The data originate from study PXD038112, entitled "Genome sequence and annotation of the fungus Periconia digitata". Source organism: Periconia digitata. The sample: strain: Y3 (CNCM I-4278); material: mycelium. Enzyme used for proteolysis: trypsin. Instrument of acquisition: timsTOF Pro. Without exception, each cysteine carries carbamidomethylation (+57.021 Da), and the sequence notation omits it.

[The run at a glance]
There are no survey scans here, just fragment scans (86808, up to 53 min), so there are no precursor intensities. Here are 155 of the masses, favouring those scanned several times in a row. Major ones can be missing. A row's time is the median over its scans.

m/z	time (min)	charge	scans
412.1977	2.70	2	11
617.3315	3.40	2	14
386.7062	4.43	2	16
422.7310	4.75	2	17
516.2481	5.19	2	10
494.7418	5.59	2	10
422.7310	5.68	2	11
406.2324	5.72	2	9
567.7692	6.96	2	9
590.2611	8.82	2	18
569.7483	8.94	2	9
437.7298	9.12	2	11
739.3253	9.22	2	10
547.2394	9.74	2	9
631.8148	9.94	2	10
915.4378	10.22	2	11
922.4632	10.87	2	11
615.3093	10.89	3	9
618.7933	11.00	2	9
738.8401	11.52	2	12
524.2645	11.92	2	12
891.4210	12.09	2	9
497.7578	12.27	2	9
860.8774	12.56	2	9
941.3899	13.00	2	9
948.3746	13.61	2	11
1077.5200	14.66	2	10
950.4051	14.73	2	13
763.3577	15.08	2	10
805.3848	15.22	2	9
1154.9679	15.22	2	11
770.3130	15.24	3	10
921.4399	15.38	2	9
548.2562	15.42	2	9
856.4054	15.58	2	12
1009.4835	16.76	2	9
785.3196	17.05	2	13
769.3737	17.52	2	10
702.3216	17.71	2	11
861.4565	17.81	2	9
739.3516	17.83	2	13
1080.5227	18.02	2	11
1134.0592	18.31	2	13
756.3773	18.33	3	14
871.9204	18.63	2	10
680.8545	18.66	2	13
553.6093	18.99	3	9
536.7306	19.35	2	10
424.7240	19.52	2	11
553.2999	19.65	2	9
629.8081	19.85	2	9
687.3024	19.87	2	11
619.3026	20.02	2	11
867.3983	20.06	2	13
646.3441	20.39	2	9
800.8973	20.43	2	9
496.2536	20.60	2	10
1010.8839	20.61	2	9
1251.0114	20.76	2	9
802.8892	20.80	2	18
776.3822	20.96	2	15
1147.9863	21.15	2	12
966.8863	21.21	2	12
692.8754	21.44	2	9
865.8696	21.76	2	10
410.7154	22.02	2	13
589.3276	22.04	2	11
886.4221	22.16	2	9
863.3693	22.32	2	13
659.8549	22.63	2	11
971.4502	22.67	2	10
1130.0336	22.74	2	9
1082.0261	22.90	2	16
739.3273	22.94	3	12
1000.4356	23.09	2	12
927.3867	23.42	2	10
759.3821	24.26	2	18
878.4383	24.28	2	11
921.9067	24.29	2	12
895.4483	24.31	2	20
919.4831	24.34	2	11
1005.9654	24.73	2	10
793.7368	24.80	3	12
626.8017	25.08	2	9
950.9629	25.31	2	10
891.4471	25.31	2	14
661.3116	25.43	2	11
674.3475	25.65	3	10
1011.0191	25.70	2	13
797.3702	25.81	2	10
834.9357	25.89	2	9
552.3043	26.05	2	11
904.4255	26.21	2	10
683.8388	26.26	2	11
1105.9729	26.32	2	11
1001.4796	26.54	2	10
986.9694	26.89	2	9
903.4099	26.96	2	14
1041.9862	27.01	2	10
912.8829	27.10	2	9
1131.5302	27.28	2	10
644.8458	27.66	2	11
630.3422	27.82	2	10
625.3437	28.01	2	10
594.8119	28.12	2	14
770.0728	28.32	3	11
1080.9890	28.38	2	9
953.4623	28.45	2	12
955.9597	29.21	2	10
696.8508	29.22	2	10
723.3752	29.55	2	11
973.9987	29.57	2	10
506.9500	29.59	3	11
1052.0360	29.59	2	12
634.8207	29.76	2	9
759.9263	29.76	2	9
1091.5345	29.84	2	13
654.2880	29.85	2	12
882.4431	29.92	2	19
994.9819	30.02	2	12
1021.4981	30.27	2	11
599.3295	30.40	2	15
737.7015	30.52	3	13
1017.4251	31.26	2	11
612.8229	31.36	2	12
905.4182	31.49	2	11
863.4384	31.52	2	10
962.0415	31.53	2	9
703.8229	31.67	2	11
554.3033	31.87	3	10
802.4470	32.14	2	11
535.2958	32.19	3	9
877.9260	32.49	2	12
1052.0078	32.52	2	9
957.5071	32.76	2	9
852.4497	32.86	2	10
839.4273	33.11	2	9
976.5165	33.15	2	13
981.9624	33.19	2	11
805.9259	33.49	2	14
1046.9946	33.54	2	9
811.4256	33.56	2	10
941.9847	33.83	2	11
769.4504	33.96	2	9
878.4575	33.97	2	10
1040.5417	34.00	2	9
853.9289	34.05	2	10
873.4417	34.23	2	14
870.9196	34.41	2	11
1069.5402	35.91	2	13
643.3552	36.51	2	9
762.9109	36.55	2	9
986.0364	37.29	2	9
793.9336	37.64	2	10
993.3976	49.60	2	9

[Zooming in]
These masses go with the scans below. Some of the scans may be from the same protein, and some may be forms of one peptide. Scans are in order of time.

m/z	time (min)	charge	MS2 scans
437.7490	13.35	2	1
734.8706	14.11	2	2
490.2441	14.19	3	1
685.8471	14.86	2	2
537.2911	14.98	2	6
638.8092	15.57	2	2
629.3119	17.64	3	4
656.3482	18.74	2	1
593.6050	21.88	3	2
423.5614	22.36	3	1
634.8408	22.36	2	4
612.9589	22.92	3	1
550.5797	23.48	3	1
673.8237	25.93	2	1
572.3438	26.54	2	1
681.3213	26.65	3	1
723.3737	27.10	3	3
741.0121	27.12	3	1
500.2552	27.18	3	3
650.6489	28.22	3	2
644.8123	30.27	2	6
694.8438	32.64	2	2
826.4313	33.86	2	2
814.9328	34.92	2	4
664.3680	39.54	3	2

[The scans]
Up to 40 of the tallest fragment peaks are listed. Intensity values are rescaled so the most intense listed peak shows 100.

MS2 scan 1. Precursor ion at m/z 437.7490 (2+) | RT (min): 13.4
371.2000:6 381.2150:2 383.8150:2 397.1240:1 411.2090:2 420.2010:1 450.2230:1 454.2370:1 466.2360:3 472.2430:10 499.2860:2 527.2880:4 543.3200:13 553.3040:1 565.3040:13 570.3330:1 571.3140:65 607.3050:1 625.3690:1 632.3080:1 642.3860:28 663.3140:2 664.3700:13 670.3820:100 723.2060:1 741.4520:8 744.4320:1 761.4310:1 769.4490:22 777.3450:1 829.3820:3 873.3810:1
Best candidate: RVDTVVVS
Conf.: 98%
Protein: S-adenosylmethionine synthase (PDIGIT_LOCUS8269, A0A9W4UFV8)
Annotated peaks: b3 at 371.2000, b4-H2O at 454.2370, b4 at 472.2430, a5 at 543.3200, b5-H2O at 553.3040, b5 at 571.3140, a6 at 642.3860, b6 at 670.3820, a7 at 741.4520, b7 at 769.4490

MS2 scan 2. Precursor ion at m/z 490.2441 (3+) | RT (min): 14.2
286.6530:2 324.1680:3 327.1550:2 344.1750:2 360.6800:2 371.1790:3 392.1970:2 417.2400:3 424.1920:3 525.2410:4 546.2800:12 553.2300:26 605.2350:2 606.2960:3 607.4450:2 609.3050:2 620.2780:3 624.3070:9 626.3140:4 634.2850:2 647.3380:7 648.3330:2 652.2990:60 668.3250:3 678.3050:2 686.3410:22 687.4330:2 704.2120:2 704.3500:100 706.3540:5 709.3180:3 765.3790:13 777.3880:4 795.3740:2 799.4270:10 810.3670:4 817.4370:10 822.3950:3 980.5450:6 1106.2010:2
Best candidate: AQHSEVIGTEELR
Conf.: 99%
Protein: S-adenosylmethionine synthase (PDIGIT_LOCUS8269, A0A9W4UFV8)
Annotated peaks: y5++ at 324.1680, y3 at 417.2400, b4 at 424.1920, y4 at 546.2800, b5 at 553.2300, a6 at 624.3070, y11-H2O++ at 626.3140, b6-H2O at 634.2850, y5 at 647.3380, b6 at 652.2990, y6-H2O at 686.3410, y6 at 704.3500, b7 at 765.3790, y7-H2O at 799.4270, y7 at 817.4370, b8 at 822.3950

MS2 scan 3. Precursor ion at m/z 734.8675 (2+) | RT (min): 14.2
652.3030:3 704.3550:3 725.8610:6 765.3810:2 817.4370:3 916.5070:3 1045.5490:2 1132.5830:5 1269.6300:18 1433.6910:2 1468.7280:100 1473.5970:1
The same neutral mass as scan 2, in a different charge state and at about the same time. Recurring here: that scan's b6, b7, y6 and y7.
Best candidate: AQHSEVIGTEELR
Conf.: 99%
Protein: S-adenosylmethionine synthase (PDIGIT_LOCUS8269, A0A9W4UFV8)
Annotated peaks: b6 at 652.3030, y6 at 704.3550, p-H2O++ at 725.8610, b7 at 765.3810, y7 at 817.4370, y8 at 916.5070, y9 at 1045.5490, y10 at 1132.5830, y11 at 1269.6300, p at 1468.7280

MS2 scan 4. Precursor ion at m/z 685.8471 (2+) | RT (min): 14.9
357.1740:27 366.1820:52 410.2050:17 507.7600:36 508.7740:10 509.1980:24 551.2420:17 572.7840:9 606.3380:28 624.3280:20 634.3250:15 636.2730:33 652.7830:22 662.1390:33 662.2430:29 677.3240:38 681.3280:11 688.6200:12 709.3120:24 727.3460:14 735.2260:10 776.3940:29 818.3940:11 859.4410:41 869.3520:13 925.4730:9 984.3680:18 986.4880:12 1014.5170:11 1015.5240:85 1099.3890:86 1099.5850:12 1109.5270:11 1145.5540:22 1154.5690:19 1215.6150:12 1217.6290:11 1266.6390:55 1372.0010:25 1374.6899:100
Best candidate: unknown

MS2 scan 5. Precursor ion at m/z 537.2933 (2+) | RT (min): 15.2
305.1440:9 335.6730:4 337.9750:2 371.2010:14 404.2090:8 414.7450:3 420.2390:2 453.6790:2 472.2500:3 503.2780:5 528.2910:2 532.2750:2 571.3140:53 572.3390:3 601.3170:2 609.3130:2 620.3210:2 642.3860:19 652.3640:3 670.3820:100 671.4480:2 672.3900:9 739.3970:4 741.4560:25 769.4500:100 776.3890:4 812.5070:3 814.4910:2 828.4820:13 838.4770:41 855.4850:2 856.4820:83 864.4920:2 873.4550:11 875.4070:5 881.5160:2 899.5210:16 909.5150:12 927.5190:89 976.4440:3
Against scan 1, the neutral mass is about 199.09 Da heavier. The peaks in common include scan 1's b3, b4, b5, b6 and b7.
Best candidate: RVDTVVVSAQ
Conf.: 99%
Protein: S-adenosylmethionine synthase (PDIGIT_LOCUS8269, A0A9W4UFV8)
Annotated peaks: y3 at 305.1440, b3 at 371.2010, y4 at 404.2090, b4 at 472.2500, y5 at 503.2780, p-H2O++ at 528.2910, b5 at 571.3140, a6 at 642.3860, b6 at 670.3820, a7 at 741.4560, b7 at 769.4500, a8 at 828.4820, b8-H2O at 838.4770, b8 at 856.4820, a9 at 899.5210, b9-H2O at 909.5150, b9 at 927.5190

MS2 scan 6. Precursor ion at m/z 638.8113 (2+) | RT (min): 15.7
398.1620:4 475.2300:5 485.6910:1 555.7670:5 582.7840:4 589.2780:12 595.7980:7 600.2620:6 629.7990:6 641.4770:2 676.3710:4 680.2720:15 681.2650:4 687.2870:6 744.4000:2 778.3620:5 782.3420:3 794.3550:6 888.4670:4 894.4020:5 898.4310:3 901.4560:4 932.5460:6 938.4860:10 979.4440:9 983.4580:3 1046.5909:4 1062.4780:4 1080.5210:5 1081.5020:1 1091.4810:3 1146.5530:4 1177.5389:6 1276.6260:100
Best candidate: VPTSVIDDSSEK
Conf.: 85%
Protein: GRF-like zinc ribbon domain-containing protein (PDIGIT_LOCUS7299, A0A9W4UH74)
Annotated peaks: y11++ at 589.2780, p-H2O++ at 629.7990, y6 at 680.2720, y9 at 979.4440, b10-H2O at 983.4580, y10-H2O at 1062.4780, y10 at 1080.5210, y11 at 1177.5389

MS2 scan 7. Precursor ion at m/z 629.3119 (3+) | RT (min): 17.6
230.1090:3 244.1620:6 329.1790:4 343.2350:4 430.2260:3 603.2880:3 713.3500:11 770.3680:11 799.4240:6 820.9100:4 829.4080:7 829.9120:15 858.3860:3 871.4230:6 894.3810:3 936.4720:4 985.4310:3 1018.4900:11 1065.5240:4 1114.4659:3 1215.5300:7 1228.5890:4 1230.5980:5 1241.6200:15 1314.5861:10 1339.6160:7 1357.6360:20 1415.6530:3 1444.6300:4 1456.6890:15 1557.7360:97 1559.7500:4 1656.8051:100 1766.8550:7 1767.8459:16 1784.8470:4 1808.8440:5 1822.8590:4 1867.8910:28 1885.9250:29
Best candidate: TQVTVEYEHDNGAVVPK
Conf.: 99%
Protein: S-adenosylmethionine synthase (PDIGIT_LOCUS8269, A0A9W4UFV8)
Annotated peaks: b2 at 230.1090, y2 at 244.1620, b3 at 329.1790, y3 at 343.2350, b4 at 430.2260, y14-H2O++ at 770.3680, y8 at 799.4240, y9 at 936.4720, y10 at 1065.5240, y11 at 1228.5890, y12-H2O at 1339.6160, y12 at 1357.6360, b13 at 1444.6300, y13 at 1456.6890, y14 at 1557.7360, y15 at 1656.8051, y16-H2O at 1766.8550, y16-NH3 at 1767.8459, y16 at 1784.8470

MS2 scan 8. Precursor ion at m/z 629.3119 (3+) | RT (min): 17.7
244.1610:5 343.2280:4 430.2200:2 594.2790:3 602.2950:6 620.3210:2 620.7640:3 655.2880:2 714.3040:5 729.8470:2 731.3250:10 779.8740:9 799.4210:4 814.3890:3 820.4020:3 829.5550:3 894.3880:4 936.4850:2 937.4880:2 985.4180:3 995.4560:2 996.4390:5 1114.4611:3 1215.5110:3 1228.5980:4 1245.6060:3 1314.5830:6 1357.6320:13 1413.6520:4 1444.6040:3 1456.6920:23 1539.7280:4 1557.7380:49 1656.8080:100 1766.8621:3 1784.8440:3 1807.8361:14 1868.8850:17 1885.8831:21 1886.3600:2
Same precursor as scan 7 and at about the same time. Shared peaks include scan 7's y8, y9, y11, y12, y13, y14, y15 and y16.
Best candidate: TQVTVEYEHDNGAVVPK
Conf.: 99%
Protein: S-adenosylmethionine synthase (PDIGIT_LOCUS8269, A0A9W4UFV8)
Annotated peaks: y2 at 244.1610, y3 at 343.2280, b4 at 430.2200, b13-NH3++ at 714.3040, y8 at 799.4210, y15-NH3++ at 820.4020, y9 at 936.4850, y9 13C at 937.4880, y11 at 1228.5980, y12 at 1357.6320, b13 at 1444.6040, y13 at 1456.6920, y14-H2O at 1539.7280, y14 at 1557.7380, y15 at 1656.8080, y16-H2O at 1766.8621, y16 at 1784.8440

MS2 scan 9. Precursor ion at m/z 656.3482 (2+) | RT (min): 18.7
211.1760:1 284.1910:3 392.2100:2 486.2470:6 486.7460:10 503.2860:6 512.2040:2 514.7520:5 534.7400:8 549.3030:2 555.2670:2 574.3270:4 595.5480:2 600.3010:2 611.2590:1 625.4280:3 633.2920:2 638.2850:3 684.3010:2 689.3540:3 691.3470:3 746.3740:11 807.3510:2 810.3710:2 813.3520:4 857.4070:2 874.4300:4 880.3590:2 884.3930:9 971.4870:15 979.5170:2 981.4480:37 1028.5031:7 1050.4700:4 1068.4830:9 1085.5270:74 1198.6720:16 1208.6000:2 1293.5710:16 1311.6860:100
Best candidate: IIGGPQGDAGLTGR
Conf.: 99%
Protein: S-adenosylmethionine synthase (PDIGIT_LOCUS8269, A0A9W4UFV8)
Annotated peaks: b3 at 284.1910, y10++ at 486.2470, y5 at 503.2860, y11++ at 514.7520, b6-NH3 at 549.3030, y6 at 574.3270, y7 at 689.3540, y8 at 746.3740, y9-NH3 at 857.4070, y9 at 874.4300, y10 at 971.4870, b11 at 979.5170, y11 at 1028.5031, y12 at 1085.5270, p at 1311.6860

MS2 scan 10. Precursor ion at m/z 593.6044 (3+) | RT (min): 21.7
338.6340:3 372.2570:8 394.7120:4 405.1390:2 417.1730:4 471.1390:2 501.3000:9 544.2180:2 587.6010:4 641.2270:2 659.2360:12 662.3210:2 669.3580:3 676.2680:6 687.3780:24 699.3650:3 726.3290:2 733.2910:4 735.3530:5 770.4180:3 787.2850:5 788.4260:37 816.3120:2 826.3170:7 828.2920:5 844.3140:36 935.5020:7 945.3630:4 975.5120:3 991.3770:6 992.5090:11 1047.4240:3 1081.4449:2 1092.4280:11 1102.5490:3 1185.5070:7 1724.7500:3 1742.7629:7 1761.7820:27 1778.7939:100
Best candidate: N(deam)GHFSDQGFTWEKPK
Conf.: 98%
Protein: S-adenosylmethionine synthase (PDIGIT_LOCUS8269, A0A9W4UFV8)
Annotated peaks: y3 at 372.2570, y6++ at 394.7120, int TWE at 417.1730, y4 at 501.3000, b5 at 544.2180, p-H2O+++ at 587.6010, b6-H2O at 641.2270, b6 at 659.2360, y5-H2O at 669.3580, y5 at 687.3780, y12++ at 735.3530, y6-H2O at 770.4180, b7 at 787.2850, y6 at 788.4260, b8-H2O at 826.3170, b8 at 844.3140, y7 at 935.5020, b9 at 991.3770, y8 at 992.5090, b10 at 1092.4280, y9-H2O at 1102.5490, p at 1778.7939

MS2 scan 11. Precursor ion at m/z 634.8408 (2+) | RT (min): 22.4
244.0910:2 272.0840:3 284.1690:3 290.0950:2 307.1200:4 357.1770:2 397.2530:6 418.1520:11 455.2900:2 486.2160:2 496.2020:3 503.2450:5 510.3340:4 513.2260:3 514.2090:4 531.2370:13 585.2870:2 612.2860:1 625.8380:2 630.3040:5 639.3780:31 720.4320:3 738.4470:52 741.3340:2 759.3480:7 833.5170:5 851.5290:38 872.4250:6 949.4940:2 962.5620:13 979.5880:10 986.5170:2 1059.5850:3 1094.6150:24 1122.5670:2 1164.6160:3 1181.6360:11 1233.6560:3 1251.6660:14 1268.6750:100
Best candidate: SSDQLVEIIHK
Conf.: 99%
Protein: S-adenosylmethionine synthase (PDIGIT_LOCUS8269, A0A9W4UFV8)
Annotated peaks: int DQ at 244.0910, b3-H2O at 272.0840, y2 at 284.1690, b3 at 290.0950, int DQL at 357.1770, y3 at 397.2530, b4 at 418.1520, a5 at 503.2450, y4 at 510.3340, b5-H2O at 513.2260, b5-NH3 at 514.2090, b5 at 531.2370, b6-H2O at 612.2860, p-H2O++ at 625.8380, b6 at 630.3040, y5 at 639.3780, y6-H2O at 720.4320, y6 at 738.4470, b7-H2O at 741.3340, b7 at 759.3480, y7-H2O at 833.5170, y7 at 851.5290, b8 at 872.4250, y8-NH3 at 962.5620, y8 at 979.5880, y9 at 1094.6150, b10 at 1122.5670, y10-NH3 at 1164.6160, y10 at 1181.6360, p at 1268.6750

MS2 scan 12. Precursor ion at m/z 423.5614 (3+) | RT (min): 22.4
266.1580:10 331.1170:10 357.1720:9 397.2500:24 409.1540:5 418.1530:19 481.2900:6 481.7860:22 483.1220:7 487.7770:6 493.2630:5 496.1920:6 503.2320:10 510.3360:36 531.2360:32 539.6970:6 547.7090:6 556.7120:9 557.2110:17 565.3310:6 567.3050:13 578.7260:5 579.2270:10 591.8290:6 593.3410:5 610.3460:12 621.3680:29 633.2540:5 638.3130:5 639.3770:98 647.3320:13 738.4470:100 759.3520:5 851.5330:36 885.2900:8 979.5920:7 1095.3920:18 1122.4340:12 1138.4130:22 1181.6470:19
Same neutral mass as scan 11, in a different charge state and at about the same time. The peaks in common include scan 11's b7, y3, y4, y5, y6, y7, y8 and y10.
Best candidate: SSDQLVEIIHK
Conf.: 99%
Protein: S-adenosylmethionine synthase (PDIGIT_LOCUS8269, A0A9W4UFV8)
Annotated peaks: y2-H2O at 266.1580, int DQL at 357.1720, y3 at 397.2500, b4 at 418.1530, y8-H2O++ at 481.2900, y8-NH3++ at 481.7860, y4 at 510.3360, b5 at 531.2360, y5-H2O at 621.3680, y5 at 639.3770, y6 at 738.4470, b7 at 759.3520, y7 at 851.5330, y8 at 979.5920, y10 at 1181.6470

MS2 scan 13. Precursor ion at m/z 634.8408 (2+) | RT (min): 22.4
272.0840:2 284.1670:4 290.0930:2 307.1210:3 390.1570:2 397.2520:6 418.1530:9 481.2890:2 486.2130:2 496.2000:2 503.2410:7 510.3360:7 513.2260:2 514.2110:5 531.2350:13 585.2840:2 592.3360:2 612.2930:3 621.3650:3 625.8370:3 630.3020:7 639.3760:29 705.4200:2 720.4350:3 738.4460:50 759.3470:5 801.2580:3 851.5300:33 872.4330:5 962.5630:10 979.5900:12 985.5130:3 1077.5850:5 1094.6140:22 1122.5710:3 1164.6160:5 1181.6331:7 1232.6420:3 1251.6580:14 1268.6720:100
Same precursor as scan 11 and at about the same time. Recurring here: scan 11's y3, y4, y5, y6, y7, y8, y9 and y10.
Best candidate: SSDQLVEIIHK
Conf.: 99%
Protein: S-adenosylmethionine synthase (PDIGIT_LOCUS8269, A0A9W4UFV8)
Annotated peaks: b3-H2O at 272.0840, y2 at 284.1670, b3 at 290.0930, a4 at 390.1570, y3 at 397.2520, b4 at 418.1530, y8-H2O++ at 481.2890, a5 at 503.2410, y4 at 510.3360, b5-H2O at 513.2260, b5-NH3 at 514.2110, b5 at 531.2350, b6-H2O at 612.2930, y5-H2O at 621.3650, p-H2O++ at 625.8370, b6 at 630.3020, y5 at 639.3760, y6-H2O at 720.4350, y6 at 738.4460, b7 at 759.3470, y7 at 851.5300, b8 at 872.4330, y8-NH3 at 962.5630, y8 at 979.5900, b9 at 985.5130, y9-NH3 at 1077.5850, y9 at 1094.6140, b10 at 1122.5710, y10-NH3 at 1164.6160, y10 at 1181.6331, p at 1268.6720

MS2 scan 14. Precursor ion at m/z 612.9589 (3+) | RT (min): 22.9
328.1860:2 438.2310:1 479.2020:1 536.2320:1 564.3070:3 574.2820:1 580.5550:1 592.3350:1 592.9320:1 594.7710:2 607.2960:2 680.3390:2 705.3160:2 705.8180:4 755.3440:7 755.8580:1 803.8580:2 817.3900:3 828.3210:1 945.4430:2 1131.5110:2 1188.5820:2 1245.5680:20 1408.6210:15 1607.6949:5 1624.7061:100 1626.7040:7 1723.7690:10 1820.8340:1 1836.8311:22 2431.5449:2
Best candidate: IVDTYGGWGAHGGGAFSGK
Conf.: 99%
Protein: S-adenosylmethionine synthase (PDIGIT_LOCUS8269, A0A9W4UFV8)
Annotated peaks: b3 at 328.1860, y4 at 438.2310, b5-H2O at 574.2820, y13++ at 594.7710, y8 at 680.3390, y16++ at 755.3440, y17-H2O++ at 803.8580, y9 at 817.3900, y11 at 945.4430, y12 at 1131.5110, y14 at 1245.5680, y15 at 1408.6210, y17-NH3 at 1607.6949, y17 at 1624.7061, y18 at 1723.7690

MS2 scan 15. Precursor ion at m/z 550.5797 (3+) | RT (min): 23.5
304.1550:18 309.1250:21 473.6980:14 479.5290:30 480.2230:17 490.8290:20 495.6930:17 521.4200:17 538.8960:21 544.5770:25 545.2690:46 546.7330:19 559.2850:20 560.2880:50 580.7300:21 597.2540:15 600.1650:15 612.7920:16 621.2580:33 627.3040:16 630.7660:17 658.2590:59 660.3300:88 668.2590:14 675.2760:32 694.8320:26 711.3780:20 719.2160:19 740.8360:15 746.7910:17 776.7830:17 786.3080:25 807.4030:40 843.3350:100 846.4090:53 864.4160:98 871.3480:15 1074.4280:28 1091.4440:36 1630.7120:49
Best candidate: NGHFSDQGFTWEKP
Conf.: 90%
Protein: S-adenosylmethionine synthase (PDIGIT_LOCUS8269, A0A9W4UFV8)
Annotated peaks: b3 at 309.1250, p-H2O+++ at 544.5770, int TWEK at 545.2690, y4 at 559.2850, b11-NH3++ at 630.7660, b6 at 658.2590, y5 at 660.3300, b7 at 786.3080, y6 at 807.4030, b8 at 843.3350, y7-H2O at 846.4090, y7 at 864.4160, b10-NH3 at 1074.4280, b10 at 1091.4440

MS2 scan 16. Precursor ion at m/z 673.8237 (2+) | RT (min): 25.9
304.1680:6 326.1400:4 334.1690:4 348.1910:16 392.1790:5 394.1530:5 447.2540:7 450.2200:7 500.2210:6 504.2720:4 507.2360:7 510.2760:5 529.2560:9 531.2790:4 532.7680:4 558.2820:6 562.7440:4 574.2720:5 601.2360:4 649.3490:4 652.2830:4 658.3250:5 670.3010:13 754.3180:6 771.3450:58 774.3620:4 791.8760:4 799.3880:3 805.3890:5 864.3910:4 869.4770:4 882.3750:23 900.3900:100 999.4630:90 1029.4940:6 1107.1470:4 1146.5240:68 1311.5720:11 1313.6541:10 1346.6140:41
Best candidate: SLFVETYGTSDK
Conf.: 99%
Protein: S-adenosylmethionine synthase (PDIGIT_LOCUS8269, A0A9W4UFV8)
Annotated peaks: b3 at 348.1910, b4 at 447.2540, y4 at 450.2200, y5 at 507.2360, b5-H2O at 558.2820, y6-H2O at 652.2830, y6 at 670.3010, y7-NH3 at 754.3180, y7 at 771.3450, y8-H2O at 882.3750, y8 at 900.3900, y9 at 999.4630, y10 at 1146.5240

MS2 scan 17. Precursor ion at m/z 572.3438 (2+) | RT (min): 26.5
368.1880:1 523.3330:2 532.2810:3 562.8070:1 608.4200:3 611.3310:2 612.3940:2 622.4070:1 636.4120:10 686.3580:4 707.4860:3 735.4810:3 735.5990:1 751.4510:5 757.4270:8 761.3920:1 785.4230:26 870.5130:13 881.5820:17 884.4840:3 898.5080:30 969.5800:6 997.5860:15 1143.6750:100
Best candidate: FDLRPGVIVK
Conf.: 99%
Protein: S-adenosylmethionine synthase (PDIGIT_LOCUS8269, A0A9W4UFV8)
Annotated peaks: b4 at 532.2810, b5-H2O at 611.3310, y6 at 612.3940, b6 at 686.3580, a7 at 757.4270, b7 at 785.4230, a8 at 870.5130, y8 at 881.5820, b8 at 898.5080, a9 at 969.5800, b9 at 997.5860, p at 1143.6750

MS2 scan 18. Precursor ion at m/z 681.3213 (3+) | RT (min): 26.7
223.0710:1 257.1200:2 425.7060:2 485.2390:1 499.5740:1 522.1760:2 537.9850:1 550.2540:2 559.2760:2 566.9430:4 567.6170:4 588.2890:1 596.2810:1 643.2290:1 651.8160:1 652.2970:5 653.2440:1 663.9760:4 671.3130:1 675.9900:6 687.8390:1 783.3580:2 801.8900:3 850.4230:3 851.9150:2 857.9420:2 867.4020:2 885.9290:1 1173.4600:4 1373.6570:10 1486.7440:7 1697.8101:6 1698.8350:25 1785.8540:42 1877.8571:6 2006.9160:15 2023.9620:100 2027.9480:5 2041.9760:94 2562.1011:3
Best candidate: QQSPDIAQGLHYDEALEK
Conf.: 90%
Protein: S-adenosylmethionine synthase (PDIGIT_LOCUS8269, A0A9W4UFV8)
Annotated peaks: b2 at 257.1200, y9++ at 559.2760, y15+++ at 566.9430, b11++ at 588.2890, y11++ at 651.8160, y7 at 867.4020, y12 at 1373.6570, y13 at 1486.7440, y15 at 1698.8350, y16 at 1785.8540, b17-H2O at 1877.8571, p at 2041.9760

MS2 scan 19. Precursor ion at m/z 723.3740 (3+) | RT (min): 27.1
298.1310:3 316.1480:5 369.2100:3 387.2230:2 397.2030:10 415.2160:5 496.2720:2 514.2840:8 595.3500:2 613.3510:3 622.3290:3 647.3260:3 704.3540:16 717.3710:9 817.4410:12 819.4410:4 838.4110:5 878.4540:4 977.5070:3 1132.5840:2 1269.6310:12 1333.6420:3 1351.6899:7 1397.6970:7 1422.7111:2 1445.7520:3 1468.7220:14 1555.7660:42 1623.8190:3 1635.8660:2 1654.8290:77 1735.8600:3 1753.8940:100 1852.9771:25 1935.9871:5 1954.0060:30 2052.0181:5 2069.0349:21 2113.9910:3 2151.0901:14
Against scan 3, the neutral mass is about 699.38 Da heavier. Shared peaks include scan 3's y6, y7, y10 and y11. Moved by the same mass: scan 3's b6 to 1351.6899 (b13 here).
Best candidate: VDTVVVSAQHSEVIGTEELR
Conf.: 99%
Protein: S-adenosylmethionine synthase (PDIGIT_LOCUS8269, A0A9W4UFV8)
Annotated peaks: b3 at 316.1480, a4 at 387.2230, b4-H2O at 397.2030, b4 at 415.2160, b5-H2O at 496.2720, b5 at 514.2840, b6-H2O at 595.3500, b6 at 613.3510, y5 at 647.3260, y6 at 704.3540, p-H2O+++ at 717.3710, y7 at 817.4410, y18++ at 977.5070, y10 at 1132.5840, y11 at 1269.6310, b13 at 1351.6899, y12 at 1397.6970, y13 at 1468.7220, y14 at 1555.7660, y15 at 1654.8290, y16-H2O at 1735.8600, y16 at 1753.8940, y17 at 1852.9771, y18-H2O at 1935.9871, y18 at 1954.0060, y19-NH3 at 2052.0181, y19 at 2069.0349

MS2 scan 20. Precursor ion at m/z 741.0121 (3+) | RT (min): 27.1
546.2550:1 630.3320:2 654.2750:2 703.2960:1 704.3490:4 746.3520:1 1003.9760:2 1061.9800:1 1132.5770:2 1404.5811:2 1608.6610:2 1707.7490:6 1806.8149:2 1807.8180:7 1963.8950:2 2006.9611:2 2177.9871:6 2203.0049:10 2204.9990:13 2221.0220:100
Best candidate: VDTVVVSAQHSEVIGTEELR with an iron(III) ion in place of three protons (+52.911 Da) (unlocalised)
Conf.: 40%
Protein: S-adenosylmethionine synthase (PDIGIT_LOCUS8269, A0A9W4UFV8), if the peptide is right
Annotated peaks: y6 at 704.3490, y18++ at 1003.9760, b13 at 1404.5811, y14 at 1608.6610, y15 at 1707.7490, y16 at 1806.8149, y18 at 2006.9611, p at 2221.0220

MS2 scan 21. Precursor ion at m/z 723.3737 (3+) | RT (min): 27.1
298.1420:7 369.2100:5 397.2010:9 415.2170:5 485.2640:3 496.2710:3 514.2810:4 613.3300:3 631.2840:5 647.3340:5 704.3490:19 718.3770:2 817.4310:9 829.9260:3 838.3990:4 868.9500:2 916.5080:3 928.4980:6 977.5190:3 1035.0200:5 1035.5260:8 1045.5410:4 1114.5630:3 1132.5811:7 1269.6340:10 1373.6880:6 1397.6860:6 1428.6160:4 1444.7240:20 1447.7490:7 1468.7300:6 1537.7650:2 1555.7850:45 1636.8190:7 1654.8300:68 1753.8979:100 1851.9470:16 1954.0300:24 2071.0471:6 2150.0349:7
Same precursor as scan 19 and at about the same time. The peaks in common include scan 19's y11, y12, y13, y14, y15, y16, y18 and y18++.
Best candidate: VDTVVVSAQHSEVIGTEELR
Conf.: 99%
Protein: S-adenosylmethionine synthase (PDIGIT_LOCUS8269, A0A9W4UFV8)
Annotated peaks: b3-H2O at 298.1420, b4-H2O at 397.2010, b4 at 415.2170, b5-H2O at 496.2710, b5 at 514.2810, y5 at 647.3340, y6 at 704.3490, y7 at 817.4310, y16-NH3++ at 868.9500, y8 at 916.5080, y18++ at 977.5190, y19++ at 1035.0200, y19++ 13C at 1035.5260, y9 at 1045.5410, y10-H2O at 1114.5630, y10 at 1132.5811, y11 at 1269.6340, y12 at 1397.6860, b14-NH3 at 1447.7490, y13 at 1468.7300, y14-H2O at 1537.7650, y14 at 1555.7850, y15-H2O at 1636.8190, y15 at 1654.8300, y16 at 1753.8979, y18 at 1954.0300

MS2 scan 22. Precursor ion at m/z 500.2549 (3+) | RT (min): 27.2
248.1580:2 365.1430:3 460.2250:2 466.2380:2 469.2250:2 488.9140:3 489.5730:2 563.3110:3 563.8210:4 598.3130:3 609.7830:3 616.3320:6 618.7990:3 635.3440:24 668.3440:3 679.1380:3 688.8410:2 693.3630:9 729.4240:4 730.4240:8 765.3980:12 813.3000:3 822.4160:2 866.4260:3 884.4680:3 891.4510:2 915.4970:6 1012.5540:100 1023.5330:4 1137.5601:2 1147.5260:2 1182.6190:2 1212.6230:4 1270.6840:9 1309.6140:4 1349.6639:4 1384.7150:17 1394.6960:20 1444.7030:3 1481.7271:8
Best candidate: NDGSLPWLRPDTK
Conf.: 99%
Protein: S-adenosylmethionine synthase (PDIGIT_LOCUS8269, A0A9W4UFV8)
Annotated peaks: y2 at 248.1580, y9++ at 563.3110, y10-NH3++ at 598.3130, y5 at 616.3320, y11++ at 635.3440, y6 at 729.4240, int PWLRPD at 765.3980, y7 at 915.4970, y8 at 1012.5540, y12 at 1384.7150

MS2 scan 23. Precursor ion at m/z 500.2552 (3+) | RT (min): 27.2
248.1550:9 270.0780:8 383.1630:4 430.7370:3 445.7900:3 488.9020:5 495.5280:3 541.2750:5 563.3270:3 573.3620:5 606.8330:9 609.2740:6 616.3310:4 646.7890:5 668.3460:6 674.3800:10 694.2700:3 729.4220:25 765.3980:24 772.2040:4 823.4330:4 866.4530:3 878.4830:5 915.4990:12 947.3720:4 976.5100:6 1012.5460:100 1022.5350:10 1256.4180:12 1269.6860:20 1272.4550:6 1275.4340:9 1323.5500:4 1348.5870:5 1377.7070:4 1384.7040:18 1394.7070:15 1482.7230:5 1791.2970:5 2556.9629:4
The same precursor as scan 22 and at about the same time. Recurring here: that scan's y2, y5, y6, y7, y8 and y12.
Best candidate: NDGSLPWLRPDTK
Conf.: 99%
Protein: S-adenosylmethionine synthase (PDIGIT_LOCUS8269, A0A9W4UFV8)
Annotated peaks: y2 at 248.1550, y9++ at 563.3270, y10++ at 606.8330, y5 at 616.3310, y6 at 729.4220, int PWLRPD at 765.3980, y7 at 915.4990, y8 at 1012.5460, y11 at 1269.6860, y12 at 1384.7040

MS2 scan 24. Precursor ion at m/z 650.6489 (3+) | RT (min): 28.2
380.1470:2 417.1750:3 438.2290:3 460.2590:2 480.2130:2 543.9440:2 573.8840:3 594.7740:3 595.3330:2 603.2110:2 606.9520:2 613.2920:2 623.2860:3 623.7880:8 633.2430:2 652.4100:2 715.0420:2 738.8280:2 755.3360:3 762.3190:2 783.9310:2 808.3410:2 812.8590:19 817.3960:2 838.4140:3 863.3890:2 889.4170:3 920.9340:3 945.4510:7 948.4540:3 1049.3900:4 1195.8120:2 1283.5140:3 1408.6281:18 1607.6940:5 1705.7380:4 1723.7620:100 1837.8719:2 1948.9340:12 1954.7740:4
Compared with scan 14, the neutral mass is about 113.07 Da heavier. Shared peaks include that scan's y4, y9, y11, y13++, y15, y16++ and y18.
Best candidate: IIVDTYGGWGAHGGGAFSGK
Conf.: 90%
Protein: S-adenosylmethionine synthase (PDIGIT_LOCUS8269, A0A9W4UFV8)
Annotated peaks: y4 at 438.2290, y13++ at 594.7740, y14++ at 623.2860, y16++ at 755.3360, y17++ at 812.8590, y9 at 817.3960, y11 at 945.4510, y15 at 1408.6281, y17-NH3 at 1607.6940, y18-H2O at 1705.7380, y18 at 1723.7620

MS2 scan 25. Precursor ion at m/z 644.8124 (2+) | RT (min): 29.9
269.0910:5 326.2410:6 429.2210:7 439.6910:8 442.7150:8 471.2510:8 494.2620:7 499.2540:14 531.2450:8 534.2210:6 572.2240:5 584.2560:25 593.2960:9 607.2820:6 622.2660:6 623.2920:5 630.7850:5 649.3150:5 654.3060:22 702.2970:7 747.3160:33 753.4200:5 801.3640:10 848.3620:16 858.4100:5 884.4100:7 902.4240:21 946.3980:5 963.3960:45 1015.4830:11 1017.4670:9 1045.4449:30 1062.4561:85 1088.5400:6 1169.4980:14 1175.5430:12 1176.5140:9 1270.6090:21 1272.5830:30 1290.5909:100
Best candidate: IIVDTYGGWGAH
Conf.: 99%
Protein: S-adenosylmethionine synthase (PDIGIT_LOCUS8269, A0A9W4UFV8)
Annotated peaks: b3 at 326.2410, y6 at 584.2560, y7 at 747.3160, y8 at 848.3620, y9 at 963.3960, y10 at 1062.4561, y11 at 1175.5430

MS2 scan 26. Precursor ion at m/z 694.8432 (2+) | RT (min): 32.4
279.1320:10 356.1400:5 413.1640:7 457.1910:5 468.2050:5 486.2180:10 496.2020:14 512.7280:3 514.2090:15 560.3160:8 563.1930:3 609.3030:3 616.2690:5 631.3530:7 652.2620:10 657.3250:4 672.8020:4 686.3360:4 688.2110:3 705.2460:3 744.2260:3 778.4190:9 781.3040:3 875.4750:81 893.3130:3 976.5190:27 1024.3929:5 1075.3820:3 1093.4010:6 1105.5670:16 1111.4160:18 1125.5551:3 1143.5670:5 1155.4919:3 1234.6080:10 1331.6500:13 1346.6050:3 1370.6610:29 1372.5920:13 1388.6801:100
Best candidate: GPEETPFAGGLWK
Conf.: 99%
Protein: UBC core domain-containing protein (PDIGIT_LOCUS3512, A0A9W4XJ74)
Annotated peaks: int PEE at 356.1400, b4 at 413.1640, int PEET at 457.1910, a5 at 486.2180, b5-H2O at 496.2020, b5 at 514.2090, y5 at 560.3160, y6 at 631.3530, y12-H2O++ at 657.3250, p-NH3++ at 686.3360, y7 at 778.4190, y8 at 875.4750, y9 at 976.5190, y10 at 1105.5670, y11 at 1234.6080, y12 at 1331.6500, p at 1388.6801

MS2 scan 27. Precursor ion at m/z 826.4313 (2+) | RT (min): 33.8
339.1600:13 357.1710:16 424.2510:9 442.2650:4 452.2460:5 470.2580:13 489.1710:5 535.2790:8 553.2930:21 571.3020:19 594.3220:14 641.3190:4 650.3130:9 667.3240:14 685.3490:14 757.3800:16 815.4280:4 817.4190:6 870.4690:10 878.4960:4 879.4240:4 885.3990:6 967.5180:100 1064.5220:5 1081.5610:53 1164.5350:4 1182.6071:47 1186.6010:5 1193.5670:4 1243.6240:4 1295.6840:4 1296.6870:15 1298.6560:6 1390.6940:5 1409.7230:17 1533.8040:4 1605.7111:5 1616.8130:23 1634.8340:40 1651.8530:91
Best candidate: ELNLTNPIYFQTAK
Conf.: 99%
Protein: S-adenosylmethionine synthase (PDIGIT_LOCUS8269, A0A9W4UFV8)
Annotated peaks: b3-H2O at 339.1600, b3 at 357.1710, a4 at 442.2650, b4-H2O at 452.2460, b4 at 470.2580, b5-H2O at 553.2930, b5 at 571.3020, y5 at 594.3220, b6-H2O at 667.3240, b6 at 685.3490, y6 at 757.3800, p-H2O++ at 817.4190, y7 at 870.4690, y8 at 967.5180, y9-NH3 at 1064.5220, y9 at 1081.5610, y10 at 1182.6071, y11 at 1295.6840, y12 at 1409.7230, p at 1651.8530

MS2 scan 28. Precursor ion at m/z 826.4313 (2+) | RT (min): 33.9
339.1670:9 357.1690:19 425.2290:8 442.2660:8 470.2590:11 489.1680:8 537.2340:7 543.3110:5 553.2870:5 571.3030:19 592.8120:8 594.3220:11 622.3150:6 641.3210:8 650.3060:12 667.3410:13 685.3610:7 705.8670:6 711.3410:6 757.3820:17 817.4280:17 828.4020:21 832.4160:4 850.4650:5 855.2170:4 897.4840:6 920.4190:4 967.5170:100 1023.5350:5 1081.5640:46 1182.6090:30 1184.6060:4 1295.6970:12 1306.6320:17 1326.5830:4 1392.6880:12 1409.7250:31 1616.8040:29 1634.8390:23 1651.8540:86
The same precursor as scan 27 and at about the same time. Recurring here: that scan's b6, y5, y6, y8, y9, y10, y11 and y12.
Best candidate: ELNLTNPIYFQTAK
Conf.: 99%
Protein: S-adenosylmethionine synthase (PDIGIT_LOCUS8269, A0A9W4UFV8)
Annotated peaks: b3-H2O at 339.1670, a4 at 442.2660, b4 at 470.2590, a5 at 543.3110, b5-H2O at 553.2870, b5 at 571.3030, y5 at 594.3220, b6-H2O at 667.3410, b6 at 685.3610, y6 at 757.3820, p-H2O++ at 817.4280, y8 at 967.5170, y9 at 1081.5640, y10 at 1182.6090, y11 at 1295.6970, y12-NH3 at 1392.6880, y12 at 1409.7250, p at 1651.8540

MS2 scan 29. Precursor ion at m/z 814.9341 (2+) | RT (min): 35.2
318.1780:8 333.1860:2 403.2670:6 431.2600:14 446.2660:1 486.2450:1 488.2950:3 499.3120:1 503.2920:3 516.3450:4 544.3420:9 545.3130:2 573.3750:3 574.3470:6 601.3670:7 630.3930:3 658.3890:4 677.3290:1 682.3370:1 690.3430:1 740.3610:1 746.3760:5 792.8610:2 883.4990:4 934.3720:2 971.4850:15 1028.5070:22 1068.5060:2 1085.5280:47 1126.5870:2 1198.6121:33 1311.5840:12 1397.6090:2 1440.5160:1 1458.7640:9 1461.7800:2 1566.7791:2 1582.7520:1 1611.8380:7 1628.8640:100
Compared with scan 9, this peptide measures about 317.17 Da heavier. The peaks in common include that scan's y5, y8, y10, y10++, y11 and y12. Shifted by that mass: scan 9's b3 to 601.3670 (b6 here).
Best candidate: GLFIIGGPQGDAGLTGR
Conf.: 99%
Protein: S-adenosylmethionine synthase (PDIGIT_LOCUS8269, A0A9W4UFV8)
Annotated peaks: b3 at 318.1780, y3 at 333.1860, a4 at 403.2670, b4 at 431.2600, y4 at 446.2660, y10++ at 486.2450, y5 at 503.2920, b5 at 544.3420, a6 at 573.3750, b6 at 601.3670, a7 at 630.3930, b7 at 658.3890, y8 at 746.3760, b9 at 883.4990, y10 at 971.4850, y11 at 1028.5070, y12-NH3 at 1068.5060, y12 at 1085.5280, b12 at 1126.5870, y13 at 1198.6121, y15 at 1458.7640, p at 1628.8640

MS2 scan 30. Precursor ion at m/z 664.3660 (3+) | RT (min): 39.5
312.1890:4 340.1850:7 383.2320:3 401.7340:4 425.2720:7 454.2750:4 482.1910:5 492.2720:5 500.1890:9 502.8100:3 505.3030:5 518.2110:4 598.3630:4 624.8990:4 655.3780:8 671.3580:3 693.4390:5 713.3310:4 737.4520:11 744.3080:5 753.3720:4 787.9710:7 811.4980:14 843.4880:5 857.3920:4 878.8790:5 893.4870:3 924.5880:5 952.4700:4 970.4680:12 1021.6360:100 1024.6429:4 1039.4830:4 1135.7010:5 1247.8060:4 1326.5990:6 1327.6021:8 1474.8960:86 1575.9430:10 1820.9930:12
Best candidate: ATDETPELLPLTLLLSHK
Conf.: 90%
Protein: S-adenosylmethionine synthase (PDIGIT_LOCUS8269, A0A9W4UFV8)
Annotated peaks: int PLT at 312.1890, int PEL at 340.1850, int LPLT at 425.2720, b5-H2O at 500.1890, y9-NH3++ at 502.8100, b5 at 518.2110, y6-NH3 at 693.4390, y13++ at 737.4520, b7 at 744.3080, y14++ at 787.9710, y7 at 811.4980, y15-H2O++ at 843.4880, b8 at 857.3920, y8 at 924.5880, b9-H2O at 952.4700, b9 at 970.4680, y9 at 1021.6360, y11 at 1247.8060

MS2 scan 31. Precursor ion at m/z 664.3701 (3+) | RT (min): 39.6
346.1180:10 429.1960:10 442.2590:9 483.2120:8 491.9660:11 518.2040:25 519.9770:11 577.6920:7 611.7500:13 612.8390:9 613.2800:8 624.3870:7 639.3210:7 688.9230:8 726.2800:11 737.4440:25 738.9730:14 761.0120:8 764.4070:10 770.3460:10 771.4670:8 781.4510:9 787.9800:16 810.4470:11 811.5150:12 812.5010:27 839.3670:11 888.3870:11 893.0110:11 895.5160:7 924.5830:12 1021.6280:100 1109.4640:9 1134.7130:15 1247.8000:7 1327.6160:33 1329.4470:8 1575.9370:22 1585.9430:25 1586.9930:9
The same precursor as scan 30 and at about the same time. The peaks in common include scan 30's b5, y8, y9, y11, y13++ and y14++.
Best candidate: ATDETPELLPLTLLLSHK
Conf.: 90%
Protein: S-adenosylmethionine synthase (PDIGIT_LOCUS8269, A0A9W4UFV8)
Annotated peaks: b5 at 518.2040, y12++ at 688.9230, b7-H2O at 726.2800, y13++ at 737.4440, y14++ at 787.9800, b8-H2O at 839.3670, y8 at 924.5830, y9 at 1021.6280, y10 at 1134.7130, y11 at 1247.8000

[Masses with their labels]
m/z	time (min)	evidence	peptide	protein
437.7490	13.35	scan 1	RVDTVVVS	S-adenosylmethionine synthase (A0A9W4UFV8)
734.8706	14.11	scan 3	AQHSEVIGTEELR	S-adenosylmethionine synthase (A0A9W4UFV8)
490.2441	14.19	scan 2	AQHSEVIGTEELR	S-adenosylmethionine synthase (A0A9W4UFV8)
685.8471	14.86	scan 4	unknown	-
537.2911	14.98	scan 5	RVDTVVVSAQ	S-adenosylmethionine synthase (A0A9W4UFV8)
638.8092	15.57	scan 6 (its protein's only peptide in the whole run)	VPTSVIDDSSEK	GRF-like zinc ribbon domain-containing protein (A0A9W4UH74) (rests on one peptide)
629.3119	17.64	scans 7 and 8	TQVTVEYEHDNGAVVPK	S-adenosylmethionine synthase (A0A9W4UFV8)
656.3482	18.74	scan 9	IIGGPQGDAGLTGR	S-adenosylmethionine synthase (A0A9W4UFV8)
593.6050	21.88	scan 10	N(deam)GHFSDQGFTWEKPK	S-adenosylmethionine synthase (A0A9W4UFV8)
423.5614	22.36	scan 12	SSDQLVEIIHK	S-adenosylmethionine synthase (A0A9W4UFV8)
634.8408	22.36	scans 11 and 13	SSDQLVEIIHK	S-adenosylmethionine synthase (A0A9W4UFV8)
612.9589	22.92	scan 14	IVDTYGGWGAHGGGAFSGK	S-adenosylmethionine synthase (A0A9W4UFV8)
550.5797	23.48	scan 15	NGHFSDQGFTWEKP	S-adenosylmethionine synthase (A0A9W4UFV8)
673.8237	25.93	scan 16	SLFVETYGTSDK	S-adenosylmethionine synthase (A0A9W4UFV8)
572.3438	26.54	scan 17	FDLRPGVIVK	S-adenosylmethionine synthase (A0A9W4UFV8)
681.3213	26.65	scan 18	QQSPDIAQGLHYDEALEK	S-adenosylmethionine synthase (A0A9W4UFV8)
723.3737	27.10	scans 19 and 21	VDTVVVSAQHSEVIGTEELR	S-adenosylmethionine synthase (A0A9W4UFV8)
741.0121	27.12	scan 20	VDTVVVSAQHSEVIGTEELR plus an iron(III) ion in place of three protons (+52.911 Da), site not determined (only a guess)	S-adenosylmethionine synthase (A0A9W4UFV8), if the peptide is right
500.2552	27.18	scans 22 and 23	NDGSLPWLRPDTK	S-adenosylmethionine synthase (A0A9W4UFV8)
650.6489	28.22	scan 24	IIVDTYGGWGAHGGGAFSGK	S-adenosylmethionine synthase (A0A9W4UFV8)
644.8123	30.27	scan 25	IIVDTYGGWGAH	S-adenosylmethionine synthase (A0A9W4UFV8)
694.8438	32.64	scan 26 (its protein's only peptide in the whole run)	GPEETPFAGGLWK	UBC core domain-containing protein (A0A9W4XJ74) (rests on one peptide)
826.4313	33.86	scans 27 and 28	ELNLTNPIYFQTAK	S-adenosylmethionine synthase (A0A9W4UFV8)
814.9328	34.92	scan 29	GLFIIGGPQGDAGLTGR	S-adenosylmethionine synthase (A0A9W4UFV8)
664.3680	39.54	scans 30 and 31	ATDETPELLPLTLLLSHK	S-adenosylmethionine synthase (A0A9W4UFV8)

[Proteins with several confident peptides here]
- Scans 1, 2, 3, 5, 7, 8, 9, 10, 11, 12, 13, 14, 15, 16, 17, 18, 19, 21, 22, 23, 24, 25, 27, 28, 29, 30 and 31: 19 peptides of S-adenosylmethionine synthase (PDIGIT_LOCUS8269, A0A9W4UFV8). These scans cover residues 108-125, 138-155, 165-215, 244-260, 262-281, 325-347 and 349-387 of its 391 residues. Scan 20 may belong here too.